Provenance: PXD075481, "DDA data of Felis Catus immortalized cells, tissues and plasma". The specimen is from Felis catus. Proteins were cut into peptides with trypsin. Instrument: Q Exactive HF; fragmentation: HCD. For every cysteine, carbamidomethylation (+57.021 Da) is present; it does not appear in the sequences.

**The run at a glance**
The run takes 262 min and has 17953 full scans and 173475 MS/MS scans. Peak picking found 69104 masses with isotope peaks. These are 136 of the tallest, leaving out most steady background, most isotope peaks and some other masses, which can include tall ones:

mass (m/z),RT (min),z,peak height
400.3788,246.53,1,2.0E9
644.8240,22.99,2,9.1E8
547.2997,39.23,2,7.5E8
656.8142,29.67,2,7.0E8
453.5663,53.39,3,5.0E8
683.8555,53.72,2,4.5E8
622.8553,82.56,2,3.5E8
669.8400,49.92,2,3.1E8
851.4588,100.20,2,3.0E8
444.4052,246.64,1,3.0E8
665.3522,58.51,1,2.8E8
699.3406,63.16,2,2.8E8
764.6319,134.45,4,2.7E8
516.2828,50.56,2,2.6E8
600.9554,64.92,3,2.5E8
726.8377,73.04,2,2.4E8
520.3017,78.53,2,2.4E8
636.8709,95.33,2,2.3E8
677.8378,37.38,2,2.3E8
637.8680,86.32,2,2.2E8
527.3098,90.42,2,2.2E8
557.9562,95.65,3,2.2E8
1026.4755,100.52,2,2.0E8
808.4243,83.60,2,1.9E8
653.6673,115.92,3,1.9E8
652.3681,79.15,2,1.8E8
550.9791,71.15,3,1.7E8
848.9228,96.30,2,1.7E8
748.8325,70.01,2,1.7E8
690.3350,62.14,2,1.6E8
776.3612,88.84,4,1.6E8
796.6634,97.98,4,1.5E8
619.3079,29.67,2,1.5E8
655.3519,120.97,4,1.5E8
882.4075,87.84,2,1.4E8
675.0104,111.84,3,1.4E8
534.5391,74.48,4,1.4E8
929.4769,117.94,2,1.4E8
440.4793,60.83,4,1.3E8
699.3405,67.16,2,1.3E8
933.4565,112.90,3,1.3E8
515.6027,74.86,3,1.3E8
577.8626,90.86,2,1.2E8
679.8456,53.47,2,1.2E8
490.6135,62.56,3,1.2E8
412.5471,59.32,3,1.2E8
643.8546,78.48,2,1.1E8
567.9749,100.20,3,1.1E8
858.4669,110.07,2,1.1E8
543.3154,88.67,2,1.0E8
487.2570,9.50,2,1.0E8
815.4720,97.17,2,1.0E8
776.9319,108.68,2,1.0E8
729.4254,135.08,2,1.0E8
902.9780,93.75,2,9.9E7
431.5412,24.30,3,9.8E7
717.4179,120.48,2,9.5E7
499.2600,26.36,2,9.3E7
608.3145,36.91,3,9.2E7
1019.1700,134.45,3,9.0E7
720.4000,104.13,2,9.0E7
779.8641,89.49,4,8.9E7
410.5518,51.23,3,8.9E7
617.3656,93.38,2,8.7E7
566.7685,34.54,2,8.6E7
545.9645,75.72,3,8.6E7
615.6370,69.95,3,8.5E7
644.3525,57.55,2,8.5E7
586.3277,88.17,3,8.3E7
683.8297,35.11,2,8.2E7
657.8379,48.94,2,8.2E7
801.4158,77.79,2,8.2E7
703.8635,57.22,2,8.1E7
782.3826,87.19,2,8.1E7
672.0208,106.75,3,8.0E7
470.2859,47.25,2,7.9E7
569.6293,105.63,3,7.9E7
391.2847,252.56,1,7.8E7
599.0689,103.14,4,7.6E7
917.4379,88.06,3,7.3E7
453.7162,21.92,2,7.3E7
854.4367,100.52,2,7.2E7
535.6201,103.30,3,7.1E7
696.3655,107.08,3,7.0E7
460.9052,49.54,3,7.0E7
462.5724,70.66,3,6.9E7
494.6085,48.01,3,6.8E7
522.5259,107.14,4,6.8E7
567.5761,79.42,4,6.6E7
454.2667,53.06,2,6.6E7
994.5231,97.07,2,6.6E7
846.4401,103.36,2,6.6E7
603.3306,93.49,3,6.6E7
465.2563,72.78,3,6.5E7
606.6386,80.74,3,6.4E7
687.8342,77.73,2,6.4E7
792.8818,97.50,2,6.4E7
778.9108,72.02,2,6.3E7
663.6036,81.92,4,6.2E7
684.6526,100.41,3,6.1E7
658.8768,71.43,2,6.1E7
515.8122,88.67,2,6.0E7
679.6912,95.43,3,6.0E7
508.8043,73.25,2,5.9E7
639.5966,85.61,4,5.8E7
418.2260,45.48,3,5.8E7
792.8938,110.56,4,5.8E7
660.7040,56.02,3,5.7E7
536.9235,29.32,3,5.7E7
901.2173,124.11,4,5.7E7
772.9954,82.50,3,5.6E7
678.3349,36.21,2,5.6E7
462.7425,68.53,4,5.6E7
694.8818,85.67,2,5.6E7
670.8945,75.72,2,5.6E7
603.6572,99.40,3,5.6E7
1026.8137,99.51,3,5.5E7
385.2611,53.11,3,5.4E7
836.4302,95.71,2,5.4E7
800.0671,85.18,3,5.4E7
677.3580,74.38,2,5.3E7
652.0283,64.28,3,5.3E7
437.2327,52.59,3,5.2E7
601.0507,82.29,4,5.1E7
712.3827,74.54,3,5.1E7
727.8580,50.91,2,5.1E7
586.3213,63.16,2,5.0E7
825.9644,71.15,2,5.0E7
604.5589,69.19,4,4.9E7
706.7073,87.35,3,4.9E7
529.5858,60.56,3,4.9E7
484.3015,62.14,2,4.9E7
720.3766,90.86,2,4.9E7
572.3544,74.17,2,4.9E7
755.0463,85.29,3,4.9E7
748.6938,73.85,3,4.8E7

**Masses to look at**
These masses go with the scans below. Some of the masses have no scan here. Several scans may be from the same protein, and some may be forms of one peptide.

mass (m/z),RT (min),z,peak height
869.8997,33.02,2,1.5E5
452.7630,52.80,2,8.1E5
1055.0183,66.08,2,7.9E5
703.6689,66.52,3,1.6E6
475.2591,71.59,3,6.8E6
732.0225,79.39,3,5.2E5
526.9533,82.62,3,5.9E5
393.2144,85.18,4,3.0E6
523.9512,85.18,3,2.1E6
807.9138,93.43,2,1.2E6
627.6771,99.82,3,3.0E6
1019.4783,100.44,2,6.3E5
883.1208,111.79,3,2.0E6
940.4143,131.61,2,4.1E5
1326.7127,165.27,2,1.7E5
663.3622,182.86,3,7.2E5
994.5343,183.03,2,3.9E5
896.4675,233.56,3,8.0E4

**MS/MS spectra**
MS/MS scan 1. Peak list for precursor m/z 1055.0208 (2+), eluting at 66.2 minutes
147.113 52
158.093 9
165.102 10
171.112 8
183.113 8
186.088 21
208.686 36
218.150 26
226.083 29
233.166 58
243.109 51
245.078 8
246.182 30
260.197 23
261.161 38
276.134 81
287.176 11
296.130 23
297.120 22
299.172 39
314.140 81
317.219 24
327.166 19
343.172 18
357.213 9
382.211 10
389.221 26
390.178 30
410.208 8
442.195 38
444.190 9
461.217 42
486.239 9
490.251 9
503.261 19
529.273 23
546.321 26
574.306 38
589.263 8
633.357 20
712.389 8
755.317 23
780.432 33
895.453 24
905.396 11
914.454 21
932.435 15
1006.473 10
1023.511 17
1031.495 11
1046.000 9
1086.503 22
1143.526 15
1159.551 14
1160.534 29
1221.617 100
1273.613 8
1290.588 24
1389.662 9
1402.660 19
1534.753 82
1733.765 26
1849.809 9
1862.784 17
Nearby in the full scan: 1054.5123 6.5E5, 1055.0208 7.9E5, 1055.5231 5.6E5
Fragment matches:
- y1, 147.113
- y2, 260.197
- b9(2+), 486.239
- y9-H2O(2+), 503.261
- b6, 712.389
- b8, 914.454
- p-H2O(2+), 1046.000
- b10, 1086.503
- b11, 1143.526
- b12, 1290.588
- b13, 1389.662
- b17, 1849.809
Call: IVDRIDSDGDGFVTTEELK (90%)
Protein: EF-hand domain-containing protein (RCN1, A0ABI7XJI8)

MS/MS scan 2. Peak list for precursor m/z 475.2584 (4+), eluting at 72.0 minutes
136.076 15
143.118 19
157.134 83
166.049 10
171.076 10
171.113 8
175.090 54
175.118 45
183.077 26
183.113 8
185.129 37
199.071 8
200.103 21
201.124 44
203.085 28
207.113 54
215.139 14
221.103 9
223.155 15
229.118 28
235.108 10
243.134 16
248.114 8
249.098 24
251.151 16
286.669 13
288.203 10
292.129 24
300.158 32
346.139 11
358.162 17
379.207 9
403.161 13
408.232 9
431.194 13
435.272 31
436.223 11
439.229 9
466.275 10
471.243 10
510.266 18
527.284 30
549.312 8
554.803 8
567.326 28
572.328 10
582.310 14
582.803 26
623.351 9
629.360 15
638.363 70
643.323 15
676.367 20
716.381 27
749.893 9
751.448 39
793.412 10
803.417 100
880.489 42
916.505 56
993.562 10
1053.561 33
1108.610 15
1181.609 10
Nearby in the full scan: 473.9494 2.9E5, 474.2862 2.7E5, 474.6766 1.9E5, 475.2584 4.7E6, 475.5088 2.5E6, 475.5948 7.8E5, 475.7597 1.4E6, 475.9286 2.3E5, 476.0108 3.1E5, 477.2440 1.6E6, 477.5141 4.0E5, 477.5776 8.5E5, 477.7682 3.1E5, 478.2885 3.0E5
Fragment matches:
- a2, 157.134
- y1, 175.118
- b2, 185.129
- y4(2+), 286.669
- y2, 288.203
- int(SFG), 292.129
- int(LQH), 379.207
- y3, 435.272
- y9(2+), 527.284
- y4, 572.328
- y10-H2O(2+), 582.310
- b11-H2O(2+), 582.803
- y5, 629.360
- y12(2+), 676.367
- y6, 716.381
- y13(2+), 749.893
- y14(2+), 793.412
- y7, 803.417
- y8, 916.505
- y9, 1053.561
- y10, 1181.609
Call: IAQSFGLQHLSSGHFLR (99%)
Protein: Adenylate kinase 4, mitochondrial (AK4, A0ABI7YM48)

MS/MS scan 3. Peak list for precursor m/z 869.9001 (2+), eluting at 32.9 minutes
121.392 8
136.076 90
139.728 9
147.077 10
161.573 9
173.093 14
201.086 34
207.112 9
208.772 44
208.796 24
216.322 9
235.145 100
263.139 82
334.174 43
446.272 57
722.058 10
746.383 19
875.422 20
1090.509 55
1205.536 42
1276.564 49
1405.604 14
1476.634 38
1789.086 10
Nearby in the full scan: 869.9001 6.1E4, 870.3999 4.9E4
Fragment matches:
- immonium Y, 136.076
- int(AE-CO), 173.093
- int(AE), 201.086
- a2, 235.145
- b2, 263.139
- b3, 334.174
- y4, 446.272
- y7, 746.383
- y8, 875.422
- y10, 1090.509
- y11, 1205.536
- y12, 1276.564
- y13, 1405.604
- y14, 1476.634
Call: VYAEADSQENADSLAR (99%)
Protein: Phosphoacetylglucosamine mutase (PGM3, A0ABI7XB34)

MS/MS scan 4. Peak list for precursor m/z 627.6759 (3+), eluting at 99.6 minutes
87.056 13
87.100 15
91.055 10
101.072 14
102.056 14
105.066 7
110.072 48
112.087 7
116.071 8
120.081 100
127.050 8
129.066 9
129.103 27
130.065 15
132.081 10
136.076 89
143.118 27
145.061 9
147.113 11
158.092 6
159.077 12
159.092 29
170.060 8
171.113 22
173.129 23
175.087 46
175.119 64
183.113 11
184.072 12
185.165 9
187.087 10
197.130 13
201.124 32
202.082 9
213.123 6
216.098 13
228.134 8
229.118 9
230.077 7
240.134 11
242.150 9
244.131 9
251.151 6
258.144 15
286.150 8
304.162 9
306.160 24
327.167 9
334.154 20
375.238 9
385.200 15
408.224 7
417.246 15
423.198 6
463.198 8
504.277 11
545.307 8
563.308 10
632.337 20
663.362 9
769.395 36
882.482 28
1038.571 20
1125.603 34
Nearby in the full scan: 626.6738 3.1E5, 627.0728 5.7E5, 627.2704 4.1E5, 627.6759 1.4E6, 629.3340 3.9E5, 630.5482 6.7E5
Fragment matches:
- a2, 101.072
- immonium E, 102.056
- immonium H, 110.072
- immonium R-NH3, 112.087
- b2, 129.066
- y1-NH3, 158.092
- y1, 175.119
- int(GSG-H2O), 184.072
- int(GSG), 202.082
- int(GLG), 228.134
- int(LGS-H2O), 240.134
- b3, 242.150
- y4-NH3(2+), 244.131
- int(LGS), 258.144
- y3, 375.238
- y6(2+), 385.200
- y4, 504.277
- y10(2+), 563.308
- y5, 632.337
- y12(2+), 663.362
- y6, 769.395
- y7, 882.482
- y9, 1038.571
- y10, 1125.603
Call: AGLGSGLSLSGVIHQELSR (99%)
Protein: Very long-chain specific acyl-CoA dehydrogenase, mitochondrial (ACADVL, A0ABI7XNW4)

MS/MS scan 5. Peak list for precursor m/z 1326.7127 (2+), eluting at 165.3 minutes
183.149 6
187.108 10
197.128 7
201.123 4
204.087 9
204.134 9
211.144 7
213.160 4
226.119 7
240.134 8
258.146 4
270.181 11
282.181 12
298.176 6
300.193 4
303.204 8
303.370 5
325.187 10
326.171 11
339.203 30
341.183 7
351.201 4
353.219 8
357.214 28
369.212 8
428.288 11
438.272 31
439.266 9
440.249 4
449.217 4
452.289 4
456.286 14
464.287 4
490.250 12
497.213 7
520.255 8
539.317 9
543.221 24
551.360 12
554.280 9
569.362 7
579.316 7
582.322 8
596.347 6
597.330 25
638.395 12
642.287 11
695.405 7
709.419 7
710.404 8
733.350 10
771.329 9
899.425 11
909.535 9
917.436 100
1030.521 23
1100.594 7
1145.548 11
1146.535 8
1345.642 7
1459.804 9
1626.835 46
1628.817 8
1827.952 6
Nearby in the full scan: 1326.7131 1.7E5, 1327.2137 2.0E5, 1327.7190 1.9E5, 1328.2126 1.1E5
Fragment matches:
- int(PI-CO), 183.149
- b2, 187.108
- int(VP), 197.128
- int(LS), 201.123
- int(PI), 211.144
- int(VL), 213.160
- y2-H2O, 258.146
- int(VLG), 270.181
- b3-H2O, 282.181
- int(TVP), 298.176
- b3, 300.193
- int(DIP), 326.171
- b4-H2O, 339.203
- b4, 357.214
- int(PIAS), 369.212
- a5, 428.288
- b5-H2O, 438.272
- b5, 456.286
- y4, 490.250
- int(PSGWD), 543.221
- b6-H2O, 551.360
- b6, 569.362
- int(PSGWDV), 642.287
- b8-H2O, 695.405
- y6, 733.350
- y8-H2O, 899.425
- b10-H2O, 909.535
- y8, 917.436
- y9, 1030.521
- y10, 1145.548
- y15, 1626.835
Call: SVLGVLSGLTVPIASIDIPSGWDVEK (90%)
Protein: NAD(P)H-hydrate epimerase (NAXE, A0ABI7X5R1)

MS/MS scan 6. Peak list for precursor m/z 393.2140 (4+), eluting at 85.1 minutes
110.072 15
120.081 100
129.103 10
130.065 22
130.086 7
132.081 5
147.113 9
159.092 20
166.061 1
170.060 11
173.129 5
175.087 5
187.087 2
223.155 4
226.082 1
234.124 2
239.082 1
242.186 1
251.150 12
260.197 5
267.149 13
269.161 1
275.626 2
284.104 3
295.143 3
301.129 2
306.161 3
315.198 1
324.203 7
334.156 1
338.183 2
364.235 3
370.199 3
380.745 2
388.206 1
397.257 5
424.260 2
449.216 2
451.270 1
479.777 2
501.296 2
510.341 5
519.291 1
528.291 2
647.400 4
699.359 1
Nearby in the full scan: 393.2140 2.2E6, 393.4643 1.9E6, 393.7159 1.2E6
Fragment matches:
- immonium H, 110.072
- immonium F, 120.081
- y1-H2O, 129.103
- y1-NH3, 130.086
- y1, 147.113
- immonium W, 159.092
- int(LH-CO), 223.155
- y2-H2O, 242.186
- int(LH), 251.150
- y2, 260.197
- a2, 267.149
- b2, 295.143
- int(WN), 301.129
- int(FW-CO), 306.161
- y5(2+), 324.203
- int(FW), 334.156
- int(SLH), 338.183
- int(LHL), 364.235
- y6(2+), 380.745
- y3, 397.257
- y7(2+), 424.260
- int(SLHL), 451.270
- y8-NH3(2+), 479.777
- int(LHLH), 501.296
- y4, 510.341
- y5, 647.400
Call: FFWNQSLHLHLK (99%)
Protein: phosphoinositide 5-phosphatase (SYNJ1, A0ABI7XMD3)

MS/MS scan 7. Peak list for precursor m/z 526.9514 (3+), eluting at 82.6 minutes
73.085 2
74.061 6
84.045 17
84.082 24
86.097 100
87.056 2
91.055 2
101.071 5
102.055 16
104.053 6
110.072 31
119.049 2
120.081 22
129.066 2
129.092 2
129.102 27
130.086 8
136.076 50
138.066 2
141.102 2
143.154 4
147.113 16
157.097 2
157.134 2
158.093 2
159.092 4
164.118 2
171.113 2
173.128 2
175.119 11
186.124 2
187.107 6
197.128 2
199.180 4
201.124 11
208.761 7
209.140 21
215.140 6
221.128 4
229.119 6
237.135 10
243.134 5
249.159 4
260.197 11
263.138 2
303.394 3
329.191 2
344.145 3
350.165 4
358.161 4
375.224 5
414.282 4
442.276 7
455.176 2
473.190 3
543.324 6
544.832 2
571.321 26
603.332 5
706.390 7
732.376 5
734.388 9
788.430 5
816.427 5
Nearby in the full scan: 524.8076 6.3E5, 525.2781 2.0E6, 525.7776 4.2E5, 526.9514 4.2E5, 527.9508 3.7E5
Fragment matches:
- y1(2+), 74.061
- immonium E-H2O, 84.045
- immonium K-NH3, 84.082
- immonium L/I, 86.097
- immonium E, 102.055
- y1-H2O, 129.102
- y1-NH3, 130.086
- immonium Y, 136.076
- y1, 147.113
- int(TL-H2O), 197.128
- int(DI-CO), 201.124
- int(TL), 215.140
- int(DI), 229.119
- int(LE), 243.134
- y2, 260.197
- b3, 329.191
- int(DID), 344.145
- int(LED), 358.161
- y3, 375.224
- a4, 414.282
- b4, 442.276
- int(EDID), 473.190
- a5, 543.324
- b5, 571.321
- y5, 603.332
- a6, 706.390
- y6, 732.376
- b6, 734.388
Call: RATLEYLEDIDLK (99%)
Protein: Peroxiredoxin-like 2A (PRXL2A, A0ABI7Z931)

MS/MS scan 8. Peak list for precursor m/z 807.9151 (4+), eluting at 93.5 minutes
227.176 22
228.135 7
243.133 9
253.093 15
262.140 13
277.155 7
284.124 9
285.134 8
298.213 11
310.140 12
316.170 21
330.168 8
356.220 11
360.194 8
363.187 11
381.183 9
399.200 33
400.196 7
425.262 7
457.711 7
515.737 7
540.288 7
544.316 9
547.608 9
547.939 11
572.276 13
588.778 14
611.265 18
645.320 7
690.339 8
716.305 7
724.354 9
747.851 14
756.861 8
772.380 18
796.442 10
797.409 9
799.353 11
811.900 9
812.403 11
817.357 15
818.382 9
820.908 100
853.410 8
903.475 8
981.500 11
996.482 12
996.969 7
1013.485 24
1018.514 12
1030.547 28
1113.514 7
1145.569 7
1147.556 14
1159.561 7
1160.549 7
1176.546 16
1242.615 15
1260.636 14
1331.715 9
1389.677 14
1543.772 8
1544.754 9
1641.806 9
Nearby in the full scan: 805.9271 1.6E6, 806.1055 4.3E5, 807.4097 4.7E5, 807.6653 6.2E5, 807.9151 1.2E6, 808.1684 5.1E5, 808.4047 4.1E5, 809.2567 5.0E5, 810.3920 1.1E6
Fragment matches:
- int(LL), 227.176
- int(HD), 253.093
- y2, 262.140
- int(YL), 277.155
- int(PDA), 284.124
- int(LAL), 298.213
- int(PPD), 310.140
- b3, 330.168
- int(PVY), 360.194
- y3-H2O, 381.183
- y3, 399.200
- int(PVYLA), 544.316
- y15(3+), 547.608
- y15(3+) iso1, 547.939
- b7, 716.305
- y14(2+), 772.380
- y7, 796.442
- b8-H2O, 799.353
- y15-H2O(2+), 811.900
- y15-NH3(2+), 812.403
- b8, 817.357
- y15(2+), 820.908
- b10, 1013.485
- y9, 1030.547
- b11, 1176.546
- y11-H2O, 1242.615
- y11, 1260.636
- y14, 1543.772
Call: TVEEGAETPVYLALLPPDATEPHGQLVHDK at M+2 (90%)
Protein: a variant or close relative of Carbonyl reductase (NADPH) (A0ABI8AGH8)

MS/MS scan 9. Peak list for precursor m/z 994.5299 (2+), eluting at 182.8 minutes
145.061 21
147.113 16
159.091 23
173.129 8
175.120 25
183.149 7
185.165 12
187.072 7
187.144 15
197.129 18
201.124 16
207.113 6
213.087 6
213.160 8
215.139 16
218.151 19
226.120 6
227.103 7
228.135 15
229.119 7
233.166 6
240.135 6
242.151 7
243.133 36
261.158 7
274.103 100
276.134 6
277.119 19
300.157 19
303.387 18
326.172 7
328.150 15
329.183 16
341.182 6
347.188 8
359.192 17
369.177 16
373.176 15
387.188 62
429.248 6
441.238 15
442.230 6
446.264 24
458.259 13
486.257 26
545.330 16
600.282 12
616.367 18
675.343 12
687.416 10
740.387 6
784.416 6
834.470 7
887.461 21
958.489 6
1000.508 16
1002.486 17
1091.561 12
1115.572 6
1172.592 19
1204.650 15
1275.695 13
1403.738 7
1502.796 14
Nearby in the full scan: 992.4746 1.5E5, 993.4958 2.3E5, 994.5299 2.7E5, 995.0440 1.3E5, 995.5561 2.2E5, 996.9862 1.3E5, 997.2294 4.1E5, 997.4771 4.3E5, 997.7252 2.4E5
Fragment matches:
- b2, 145.061
- y1, 147.113
- int(LV-CO), 185.165
- int(GE), 187.072
- y2-NH3, 201.124
- int(LV), 213.160
- int(EL-CO), 215.139
- y2, 218.151
- int(VQ), 228.135
- int(VE), 229.119
- int(AAV), 242.151
- int(EL), 243.133
- b3, 274.103
- int(QF), 276.134
- int(GEL), 300.157
- y3-H2O, 329.183
- y3, 347.188
- a4, 359.192
- b4-H2O, 369.177
- b4, 387.188
- int(QALE), 442.230
- y4, 446.264
- a5, 458.259
- b5, 486.257
- y5, 545.330
- y6, 616.367
- y7, 687.416
- b8, 784.416
- y8, 834.470
- y10, 1091.561
- y11, 1204.650
- y12, 1275.695
- y13, 1403.738
- y14, 1502.796
Call: SGELVVQALEQFAAVVEAK (99%)
Protein: Very long-chain specific acyl-CoA dehydrogenase, mitochondrial (ACADVL, A0ABI7XNW4)

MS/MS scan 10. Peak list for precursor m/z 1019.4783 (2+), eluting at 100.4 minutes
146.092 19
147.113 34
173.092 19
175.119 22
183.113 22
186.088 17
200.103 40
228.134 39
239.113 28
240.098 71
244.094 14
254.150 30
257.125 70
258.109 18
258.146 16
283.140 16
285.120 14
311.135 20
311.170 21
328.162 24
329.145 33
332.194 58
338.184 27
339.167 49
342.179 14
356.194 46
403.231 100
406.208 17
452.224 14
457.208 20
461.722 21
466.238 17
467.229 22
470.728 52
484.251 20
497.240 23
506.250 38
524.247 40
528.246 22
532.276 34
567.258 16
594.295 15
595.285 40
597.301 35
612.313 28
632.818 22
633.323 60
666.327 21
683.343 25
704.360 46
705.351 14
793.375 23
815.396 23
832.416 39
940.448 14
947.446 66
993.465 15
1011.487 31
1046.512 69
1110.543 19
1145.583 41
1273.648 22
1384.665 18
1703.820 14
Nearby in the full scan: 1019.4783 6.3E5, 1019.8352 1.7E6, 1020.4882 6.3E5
Fragment matches:
- a2, 173.092
- y1, 175.119
- b3-H2O, 240.098
- b3, 258.109
- b4-H2O, 311.135
- b4, 329.145
- y2, 338.184
- y3, 467.229
- b6, 497.240
- y4, 595.285
Call: AEGAAPQRANM[Oxidation]GSWQEYR (80%)
Protein: Cytochrome P450 family 27 subfamily C member 1 (CYP27C1, A0ABI7Z1V8), if the peptide is right

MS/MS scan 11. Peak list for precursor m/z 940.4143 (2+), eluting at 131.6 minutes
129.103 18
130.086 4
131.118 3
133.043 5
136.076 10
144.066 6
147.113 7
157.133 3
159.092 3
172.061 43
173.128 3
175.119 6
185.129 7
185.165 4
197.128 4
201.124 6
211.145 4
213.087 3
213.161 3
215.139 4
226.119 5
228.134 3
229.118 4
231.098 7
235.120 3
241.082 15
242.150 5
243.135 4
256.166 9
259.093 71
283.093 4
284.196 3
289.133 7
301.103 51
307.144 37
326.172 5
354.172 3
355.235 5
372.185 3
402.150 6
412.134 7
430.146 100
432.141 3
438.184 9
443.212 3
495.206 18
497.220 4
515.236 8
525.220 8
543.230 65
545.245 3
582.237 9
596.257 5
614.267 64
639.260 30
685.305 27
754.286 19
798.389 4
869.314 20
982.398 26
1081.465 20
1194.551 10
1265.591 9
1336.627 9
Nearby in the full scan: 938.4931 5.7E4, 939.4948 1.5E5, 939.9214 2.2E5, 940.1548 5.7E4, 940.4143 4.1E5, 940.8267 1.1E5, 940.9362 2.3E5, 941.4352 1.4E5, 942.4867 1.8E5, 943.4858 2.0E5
Fragment matches: no assignments
Call: unassigned

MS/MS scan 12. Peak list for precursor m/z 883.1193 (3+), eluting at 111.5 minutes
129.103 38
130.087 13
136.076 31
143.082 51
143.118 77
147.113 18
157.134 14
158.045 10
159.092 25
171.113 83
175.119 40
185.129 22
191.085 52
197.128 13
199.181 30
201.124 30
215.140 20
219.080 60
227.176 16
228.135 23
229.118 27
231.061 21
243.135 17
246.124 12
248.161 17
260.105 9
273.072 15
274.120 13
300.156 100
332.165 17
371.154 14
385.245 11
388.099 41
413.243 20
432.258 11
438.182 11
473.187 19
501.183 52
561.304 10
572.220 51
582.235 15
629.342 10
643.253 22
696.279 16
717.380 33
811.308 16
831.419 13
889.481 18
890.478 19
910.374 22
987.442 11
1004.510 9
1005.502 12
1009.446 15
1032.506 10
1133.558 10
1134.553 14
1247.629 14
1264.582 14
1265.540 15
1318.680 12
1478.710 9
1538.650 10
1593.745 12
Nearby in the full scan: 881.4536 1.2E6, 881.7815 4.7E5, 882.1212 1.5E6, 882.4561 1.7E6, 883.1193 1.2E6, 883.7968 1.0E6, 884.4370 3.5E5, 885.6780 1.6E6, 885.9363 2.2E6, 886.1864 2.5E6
Fragment matches:
- y1-H2O, 129.103
- y1-NH3, 130.087
- immonium Y, 136.076
- y1, 147.113
- a2, 191.085
- b2, 219.080
- y2, 248.161
- b3, 332.165
- y7, 717.380
- y8, 831.419
Call: SMIASTAITVHYLDLSLNPSGEVTK (90%)
Protein: CD166 antigen (ALCAM, A0ABI7X3W5)

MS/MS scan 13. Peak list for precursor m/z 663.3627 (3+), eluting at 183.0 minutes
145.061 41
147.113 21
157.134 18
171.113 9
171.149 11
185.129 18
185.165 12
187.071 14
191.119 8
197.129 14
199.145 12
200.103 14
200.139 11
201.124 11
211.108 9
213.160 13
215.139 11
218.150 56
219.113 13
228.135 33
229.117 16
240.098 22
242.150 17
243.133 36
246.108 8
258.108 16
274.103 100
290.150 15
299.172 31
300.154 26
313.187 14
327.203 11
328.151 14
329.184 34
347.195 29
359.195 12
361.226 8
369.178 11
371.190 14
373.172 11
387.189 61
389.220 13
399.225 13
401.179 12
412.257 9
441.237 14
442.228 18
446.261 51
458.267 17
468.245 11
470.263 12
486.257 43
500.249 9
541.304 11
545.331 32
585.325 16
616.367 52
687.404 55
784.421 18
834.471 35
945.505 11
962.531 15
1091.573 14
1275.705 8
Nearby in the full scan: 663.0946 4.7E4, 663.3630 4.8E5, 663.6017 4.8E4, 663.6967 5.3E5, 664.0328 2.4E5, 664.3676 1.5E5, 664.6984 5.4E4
The same neutral mass as scan 9, in a different charge state and at about the same time. Shared peaks include that scan's y3, y4, y5, y6, y7, y8, y10 and y12.
Fragment matches:
- b2, 145.061
- y1, 147.113
- int(AL-CO), 157.134
- int(AV), 171.113
- int(VV-CO), 171.149
- int(AL), 185.129
- int(LV-CO), 185.165
- int(GE), 187.071
- int(FA-CO), 191.119
- int(VV), 199.145
- int(QA), 200.103
- y2-H2O, 200.139
- y2-NH3, 201.124
- int(VE-H2O), 211.108
- int(LV), 213.160
- int(EL-CO), 215.139
- y2, 218.150
- int(FA), 219.113
- int(VQ), 228.135
- int(VE), 229.117
- int(EQ-H2O), 240.098
- int(AAV), 242.150
- int(EL), 243.133
- a3, 246.108
- int(EQ), 258.108
- b3, 274.103
- int(FAA), 290.150
- int(VQA), 299.172
- int(GEL), 300.154
- int(QAL), 313.187
- int(VVQ), 327.203
- y3-H2O, 329.184
- y3, 347.195
- a4, 359.195
- b4-H2O, 369.178
- int(LEQ), 371.190
- b4, 387.189
- int(FAAV), 389.220
- int(GELV), 399.225
- int(VQAL), 412.257
- int(QALE), 442.228
- y4, 446.261
- b5-H2O, 468.245
- b5, 486.257
- y5, 545.331
- b6, 585.325
- y6, 616.367
- y7, 687.404
- b8, 784.421
- y8, 834.471
- y9-NH3, 945.505
- y9, 962.531
- y10, 1091.573
- y12, 1275.705
Call: SGELVVQALEQFAAVVEAK (99%)
Protein: Very long-chain specific acyl-CoA dehydrogenase, mitochondrial (ACADVL, A0ABI7XNW4)

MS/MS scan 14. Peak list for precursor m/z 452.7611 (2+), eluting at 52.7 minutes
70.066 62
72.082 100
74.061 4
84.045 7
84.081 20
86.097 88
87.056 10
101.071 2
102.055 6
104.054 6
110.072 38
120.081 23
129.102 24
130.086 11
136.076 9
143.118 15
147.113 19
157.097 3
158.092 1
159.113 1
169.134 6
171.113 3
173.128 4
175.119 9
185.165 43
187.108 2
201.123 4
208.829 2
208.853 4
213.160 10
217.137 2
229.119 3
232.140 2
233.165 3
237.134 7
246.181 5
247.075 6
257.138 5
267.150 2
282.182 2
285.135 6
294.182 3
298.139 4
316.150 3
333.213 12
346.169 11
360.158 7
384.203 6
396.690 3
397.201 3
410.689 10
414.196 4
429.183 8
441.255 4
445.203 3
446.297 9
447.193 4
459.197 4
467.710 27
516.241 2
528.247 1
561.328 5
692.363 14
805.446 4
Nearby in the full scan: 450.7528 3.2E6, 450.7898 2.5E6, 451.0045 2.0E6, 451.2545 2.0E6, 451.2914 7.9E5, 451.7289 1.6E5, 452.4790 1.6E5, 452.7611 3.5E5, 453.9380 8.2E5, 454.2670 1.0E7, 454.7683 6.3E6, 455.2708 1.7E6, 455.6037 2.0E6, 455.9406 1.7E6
Fragment matches:
- immonium V, 72.082
- immonium K-NH3, 84.081
- immonium L/I, 86.097
- immonium M, 104.054
- y1-H2O, 129.102
- y1-NH3, 130.086
- y1, 147.113
- int(SV-CO), 159.113
- int(IS-CO), 173.128
- a2, 185.165
- int(SV), 187.108
- int(IS), 201.123
- b2, 213.160
- int(DI), 229.119
- y2, 246.181
- int(MD), 247.075
- int(DIS-H2O), 298.139
- int(DIS), 316.150
- y3, 333.213
- int(LMD), 360.158
- y4, 446.297
- int(MDIS), 447.193
- y5, 561.328
- y6, 692.363
- y7, 805.446
Call: VLMDISVK (99%)
Protein: Phosphoacetylglucosamine mutase (PGM3, A0ABI7XB34)

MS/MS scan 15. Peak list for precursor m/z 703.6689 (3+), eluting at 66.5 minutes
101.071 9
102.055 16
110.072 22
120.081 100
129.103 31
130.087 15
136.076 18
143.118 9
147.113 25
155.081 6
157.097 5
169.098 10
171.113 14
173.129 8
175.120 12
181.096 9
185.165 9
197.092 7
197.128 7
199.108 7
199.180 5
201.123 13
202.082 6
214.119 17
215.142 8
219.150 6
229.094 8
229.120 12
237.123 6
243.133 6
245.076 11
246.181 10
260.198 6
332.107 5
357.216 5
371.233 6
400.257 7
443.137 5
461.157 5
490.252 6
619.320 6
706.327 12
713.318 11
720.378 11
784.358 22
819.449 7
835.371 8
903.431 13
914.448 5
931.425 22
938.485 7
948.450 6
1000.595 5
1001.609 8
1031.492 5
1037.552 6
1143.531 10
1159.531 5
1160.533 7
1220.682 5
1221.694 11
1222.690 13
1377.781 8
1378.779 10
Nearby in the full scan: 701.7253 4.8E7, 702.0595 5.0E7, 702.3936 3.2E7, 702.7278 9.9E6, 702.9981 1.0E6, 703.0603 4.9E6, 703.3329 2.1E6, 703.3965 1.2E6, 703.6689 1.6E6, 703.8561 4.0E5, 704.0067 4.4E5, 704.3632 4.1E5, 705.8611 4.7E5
The same neutral mass as scan 1, at another charge and at about the same time. Shared peaks include scan 1's b11, y1 and y2.
Fragment matches:
- immonium E, 102.055
- immonium F, 120.081
- y1-H2O, 129.103
- y1-NH3, 130.087
- y1, 147.113
- a2, 185.165
- y2, 260.198
- y3-H2O, 371.233
- y6, 720.378
- y7, 819.449
- b11, 1143.531
Call: IVDRIDSDGDGFVTTEELK (90%)
Protein: EF-hand domain-containing protein (RCN1, A0ABI7XJI8)

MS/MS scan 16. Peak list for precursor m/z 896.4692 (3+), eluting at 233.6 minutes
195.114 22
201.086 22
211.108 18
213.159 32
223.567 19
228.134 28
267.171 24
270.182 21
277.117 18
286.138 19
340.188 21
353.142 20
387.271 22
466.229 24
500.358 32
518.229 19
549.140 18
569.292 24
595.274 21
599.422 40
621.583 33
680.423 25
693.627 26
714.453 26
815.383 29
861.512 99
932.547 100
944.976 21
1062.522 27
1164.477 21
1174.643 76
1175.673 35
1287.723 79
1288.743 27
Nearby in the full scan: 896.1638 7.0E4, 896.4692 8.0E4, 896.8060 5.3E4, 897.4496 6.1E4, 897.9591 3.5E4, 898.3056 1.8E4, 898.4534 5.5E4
Fragment matches:
- int(EA), 201.086
- int(VL), 213.159
- int(LN), 228.134
- int(VLG), 270.182
- int(PLE), 340.188
- b4-H2O, 353.142
- y3, 387.271
- b5-H2O, 466.229
- y4, 500.358
- b6-H2O, 595.274
- y5, 599.422
- y6, 714.453
- y7, 861.512
- y8, 932.547
- y10, 1174.643
- y11, 1287.723
Call: ESGPLESEAMVLGVLNQAFDVLVLR at M+1 (90%)
Protein: DIS3-like exonuclease 2 (DIS3L2, A0ABI7Z724)

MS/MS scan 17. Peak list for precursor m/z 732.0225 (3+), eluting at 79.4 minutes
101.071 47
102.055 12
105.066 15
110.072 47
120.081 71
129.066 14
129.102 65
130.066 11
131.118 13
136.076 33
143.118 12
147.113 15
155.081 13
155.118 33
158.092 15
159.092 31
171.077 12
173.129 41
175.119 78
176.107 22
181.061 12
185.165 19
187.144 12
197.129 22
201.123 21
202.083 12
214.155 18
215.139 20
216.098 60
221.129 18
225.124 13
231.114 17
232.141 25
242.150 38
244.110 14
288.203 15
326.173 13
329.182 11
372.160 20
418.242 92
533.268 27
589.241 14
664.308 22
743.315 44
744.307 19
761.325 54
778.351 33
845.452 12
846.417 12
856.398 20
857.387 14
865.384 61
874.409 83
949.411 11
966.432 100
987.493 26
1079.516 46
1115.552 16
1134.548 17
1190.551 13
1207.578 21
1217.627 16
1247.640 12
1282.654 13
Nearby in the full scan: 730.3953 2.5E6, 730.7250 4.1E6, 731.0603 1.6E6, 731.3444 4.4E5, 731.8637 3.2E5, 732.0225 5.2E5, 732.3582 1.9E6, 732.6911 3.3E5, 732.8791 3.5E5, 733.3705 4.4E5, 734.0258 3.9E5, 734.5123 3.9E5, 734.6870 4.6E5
Fragment matches:
- immonium Q, 101.071
- y1-NH3, 158.092
- y1, 175.119
- int(TL-CO), 187.144
- int(TL-H2O), 197.129
- int(SN), 202.083
- int(IQ-CO), 214.155
- int(TL), 215.139
- y2, 232.141
- int(IQ), 242.150
- b7-H2O(2+), 372.160
- y4, 418.242
- y5, 533.268
- b5, 589.241
- y6, 664.308
- b7-H2O, 743.315
- b7, 761.325
- y7, 778.351
- a8, 846.417
- b8-H2O, 856.398
- b8-NH3, 857.387
- y8, 865.384
- b8, 874.409
- y9-NH3, 949.411
- y9, 966.432
- b9, 987.493
- y10, 1079.516
- b10, 1115.552
- y11-NH3, 1190.551
- y11, 1207.578
Call: KACNDATLIQITSNMDSVGR (99%)
Protein: G protein subunit beta 4 (GNB4, A0ABI7Z5G8)

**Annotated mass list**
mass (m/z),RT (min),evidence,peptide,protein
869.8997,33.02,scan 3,VYAEADSQENADSLAR,PGM3
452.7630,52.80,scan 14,VLMDISVK,PGM3
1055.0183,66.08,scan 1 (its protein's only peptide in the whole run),IVDRIDSDGDGFVTTEELK,RCN1 (rests on one peptide)
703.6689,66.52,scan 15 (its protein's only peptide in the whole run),IVDRIDSDGDGFVTTEELK,RCN1 (rests on one peptide)
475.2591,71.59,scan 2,IAQSFGLQHLSSGHFLR,AK4
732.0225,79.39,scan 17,KACNDATLIQITSNMDSVGR,GNB4
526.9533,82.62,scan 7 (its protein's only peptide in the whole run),RATLEYLEDIDLK,PRXL2A (rests on one peptide)
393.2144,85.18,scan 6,FFWNQSLHLHLK,SYNJ1
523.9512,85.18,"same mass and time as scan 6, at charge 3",FFWNQSLHLHLK,SYNJ1
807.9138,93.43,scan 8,TVEEGAETPVYLALLPPDATEPHGQLVHDK at M+2,a variant or close relative of Carbonyl reductase (NADPH) (A0ABI8AGH8)
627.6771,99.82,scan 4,AGLGSGLSLSGVIHQELSR,ACADVL
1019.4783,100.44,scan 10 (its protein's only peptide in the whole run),AEGAAPQRANM[Oxidation]GSWQEYR (uncertain),"CYP27C1, if the peptide is right (rests on one peptide)"
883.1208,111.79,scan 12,SMIASTAITVHYLDLSLNPSGEVTK,ALCAM
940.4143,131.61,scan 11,no label,-
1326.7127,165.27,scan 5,SVLGVLSGLTVPIASIDIPSGWDVEK,NAXE
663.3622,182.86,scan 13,SGELVVQALEQFAAVVEAK,ACADVL
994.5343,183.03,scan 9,SGELVVQALEQFAAVVEAK,ACADVL
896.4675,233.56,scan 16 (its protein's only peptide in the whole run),ESGPLESEAMVLGVLNQAFDVLVLR at M+1,DIS3L2 (rests on one peptide)

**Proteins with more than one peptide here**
- Scans 3 and 14: 2 peptides of Phosphoacetylglucosamine mutase (PGM3, A0ABI7XB34). These scans cover residues 105-112 and 507-522 of its 542 residues.
- Scans 4, 9 and 13: 2 peptides of Very long-chain specific acyl-CoA dehydrogenase, mitochondrial (ACADVL, A0ABI7XNW4). These scans cover residues 541-578 of its 683 residues.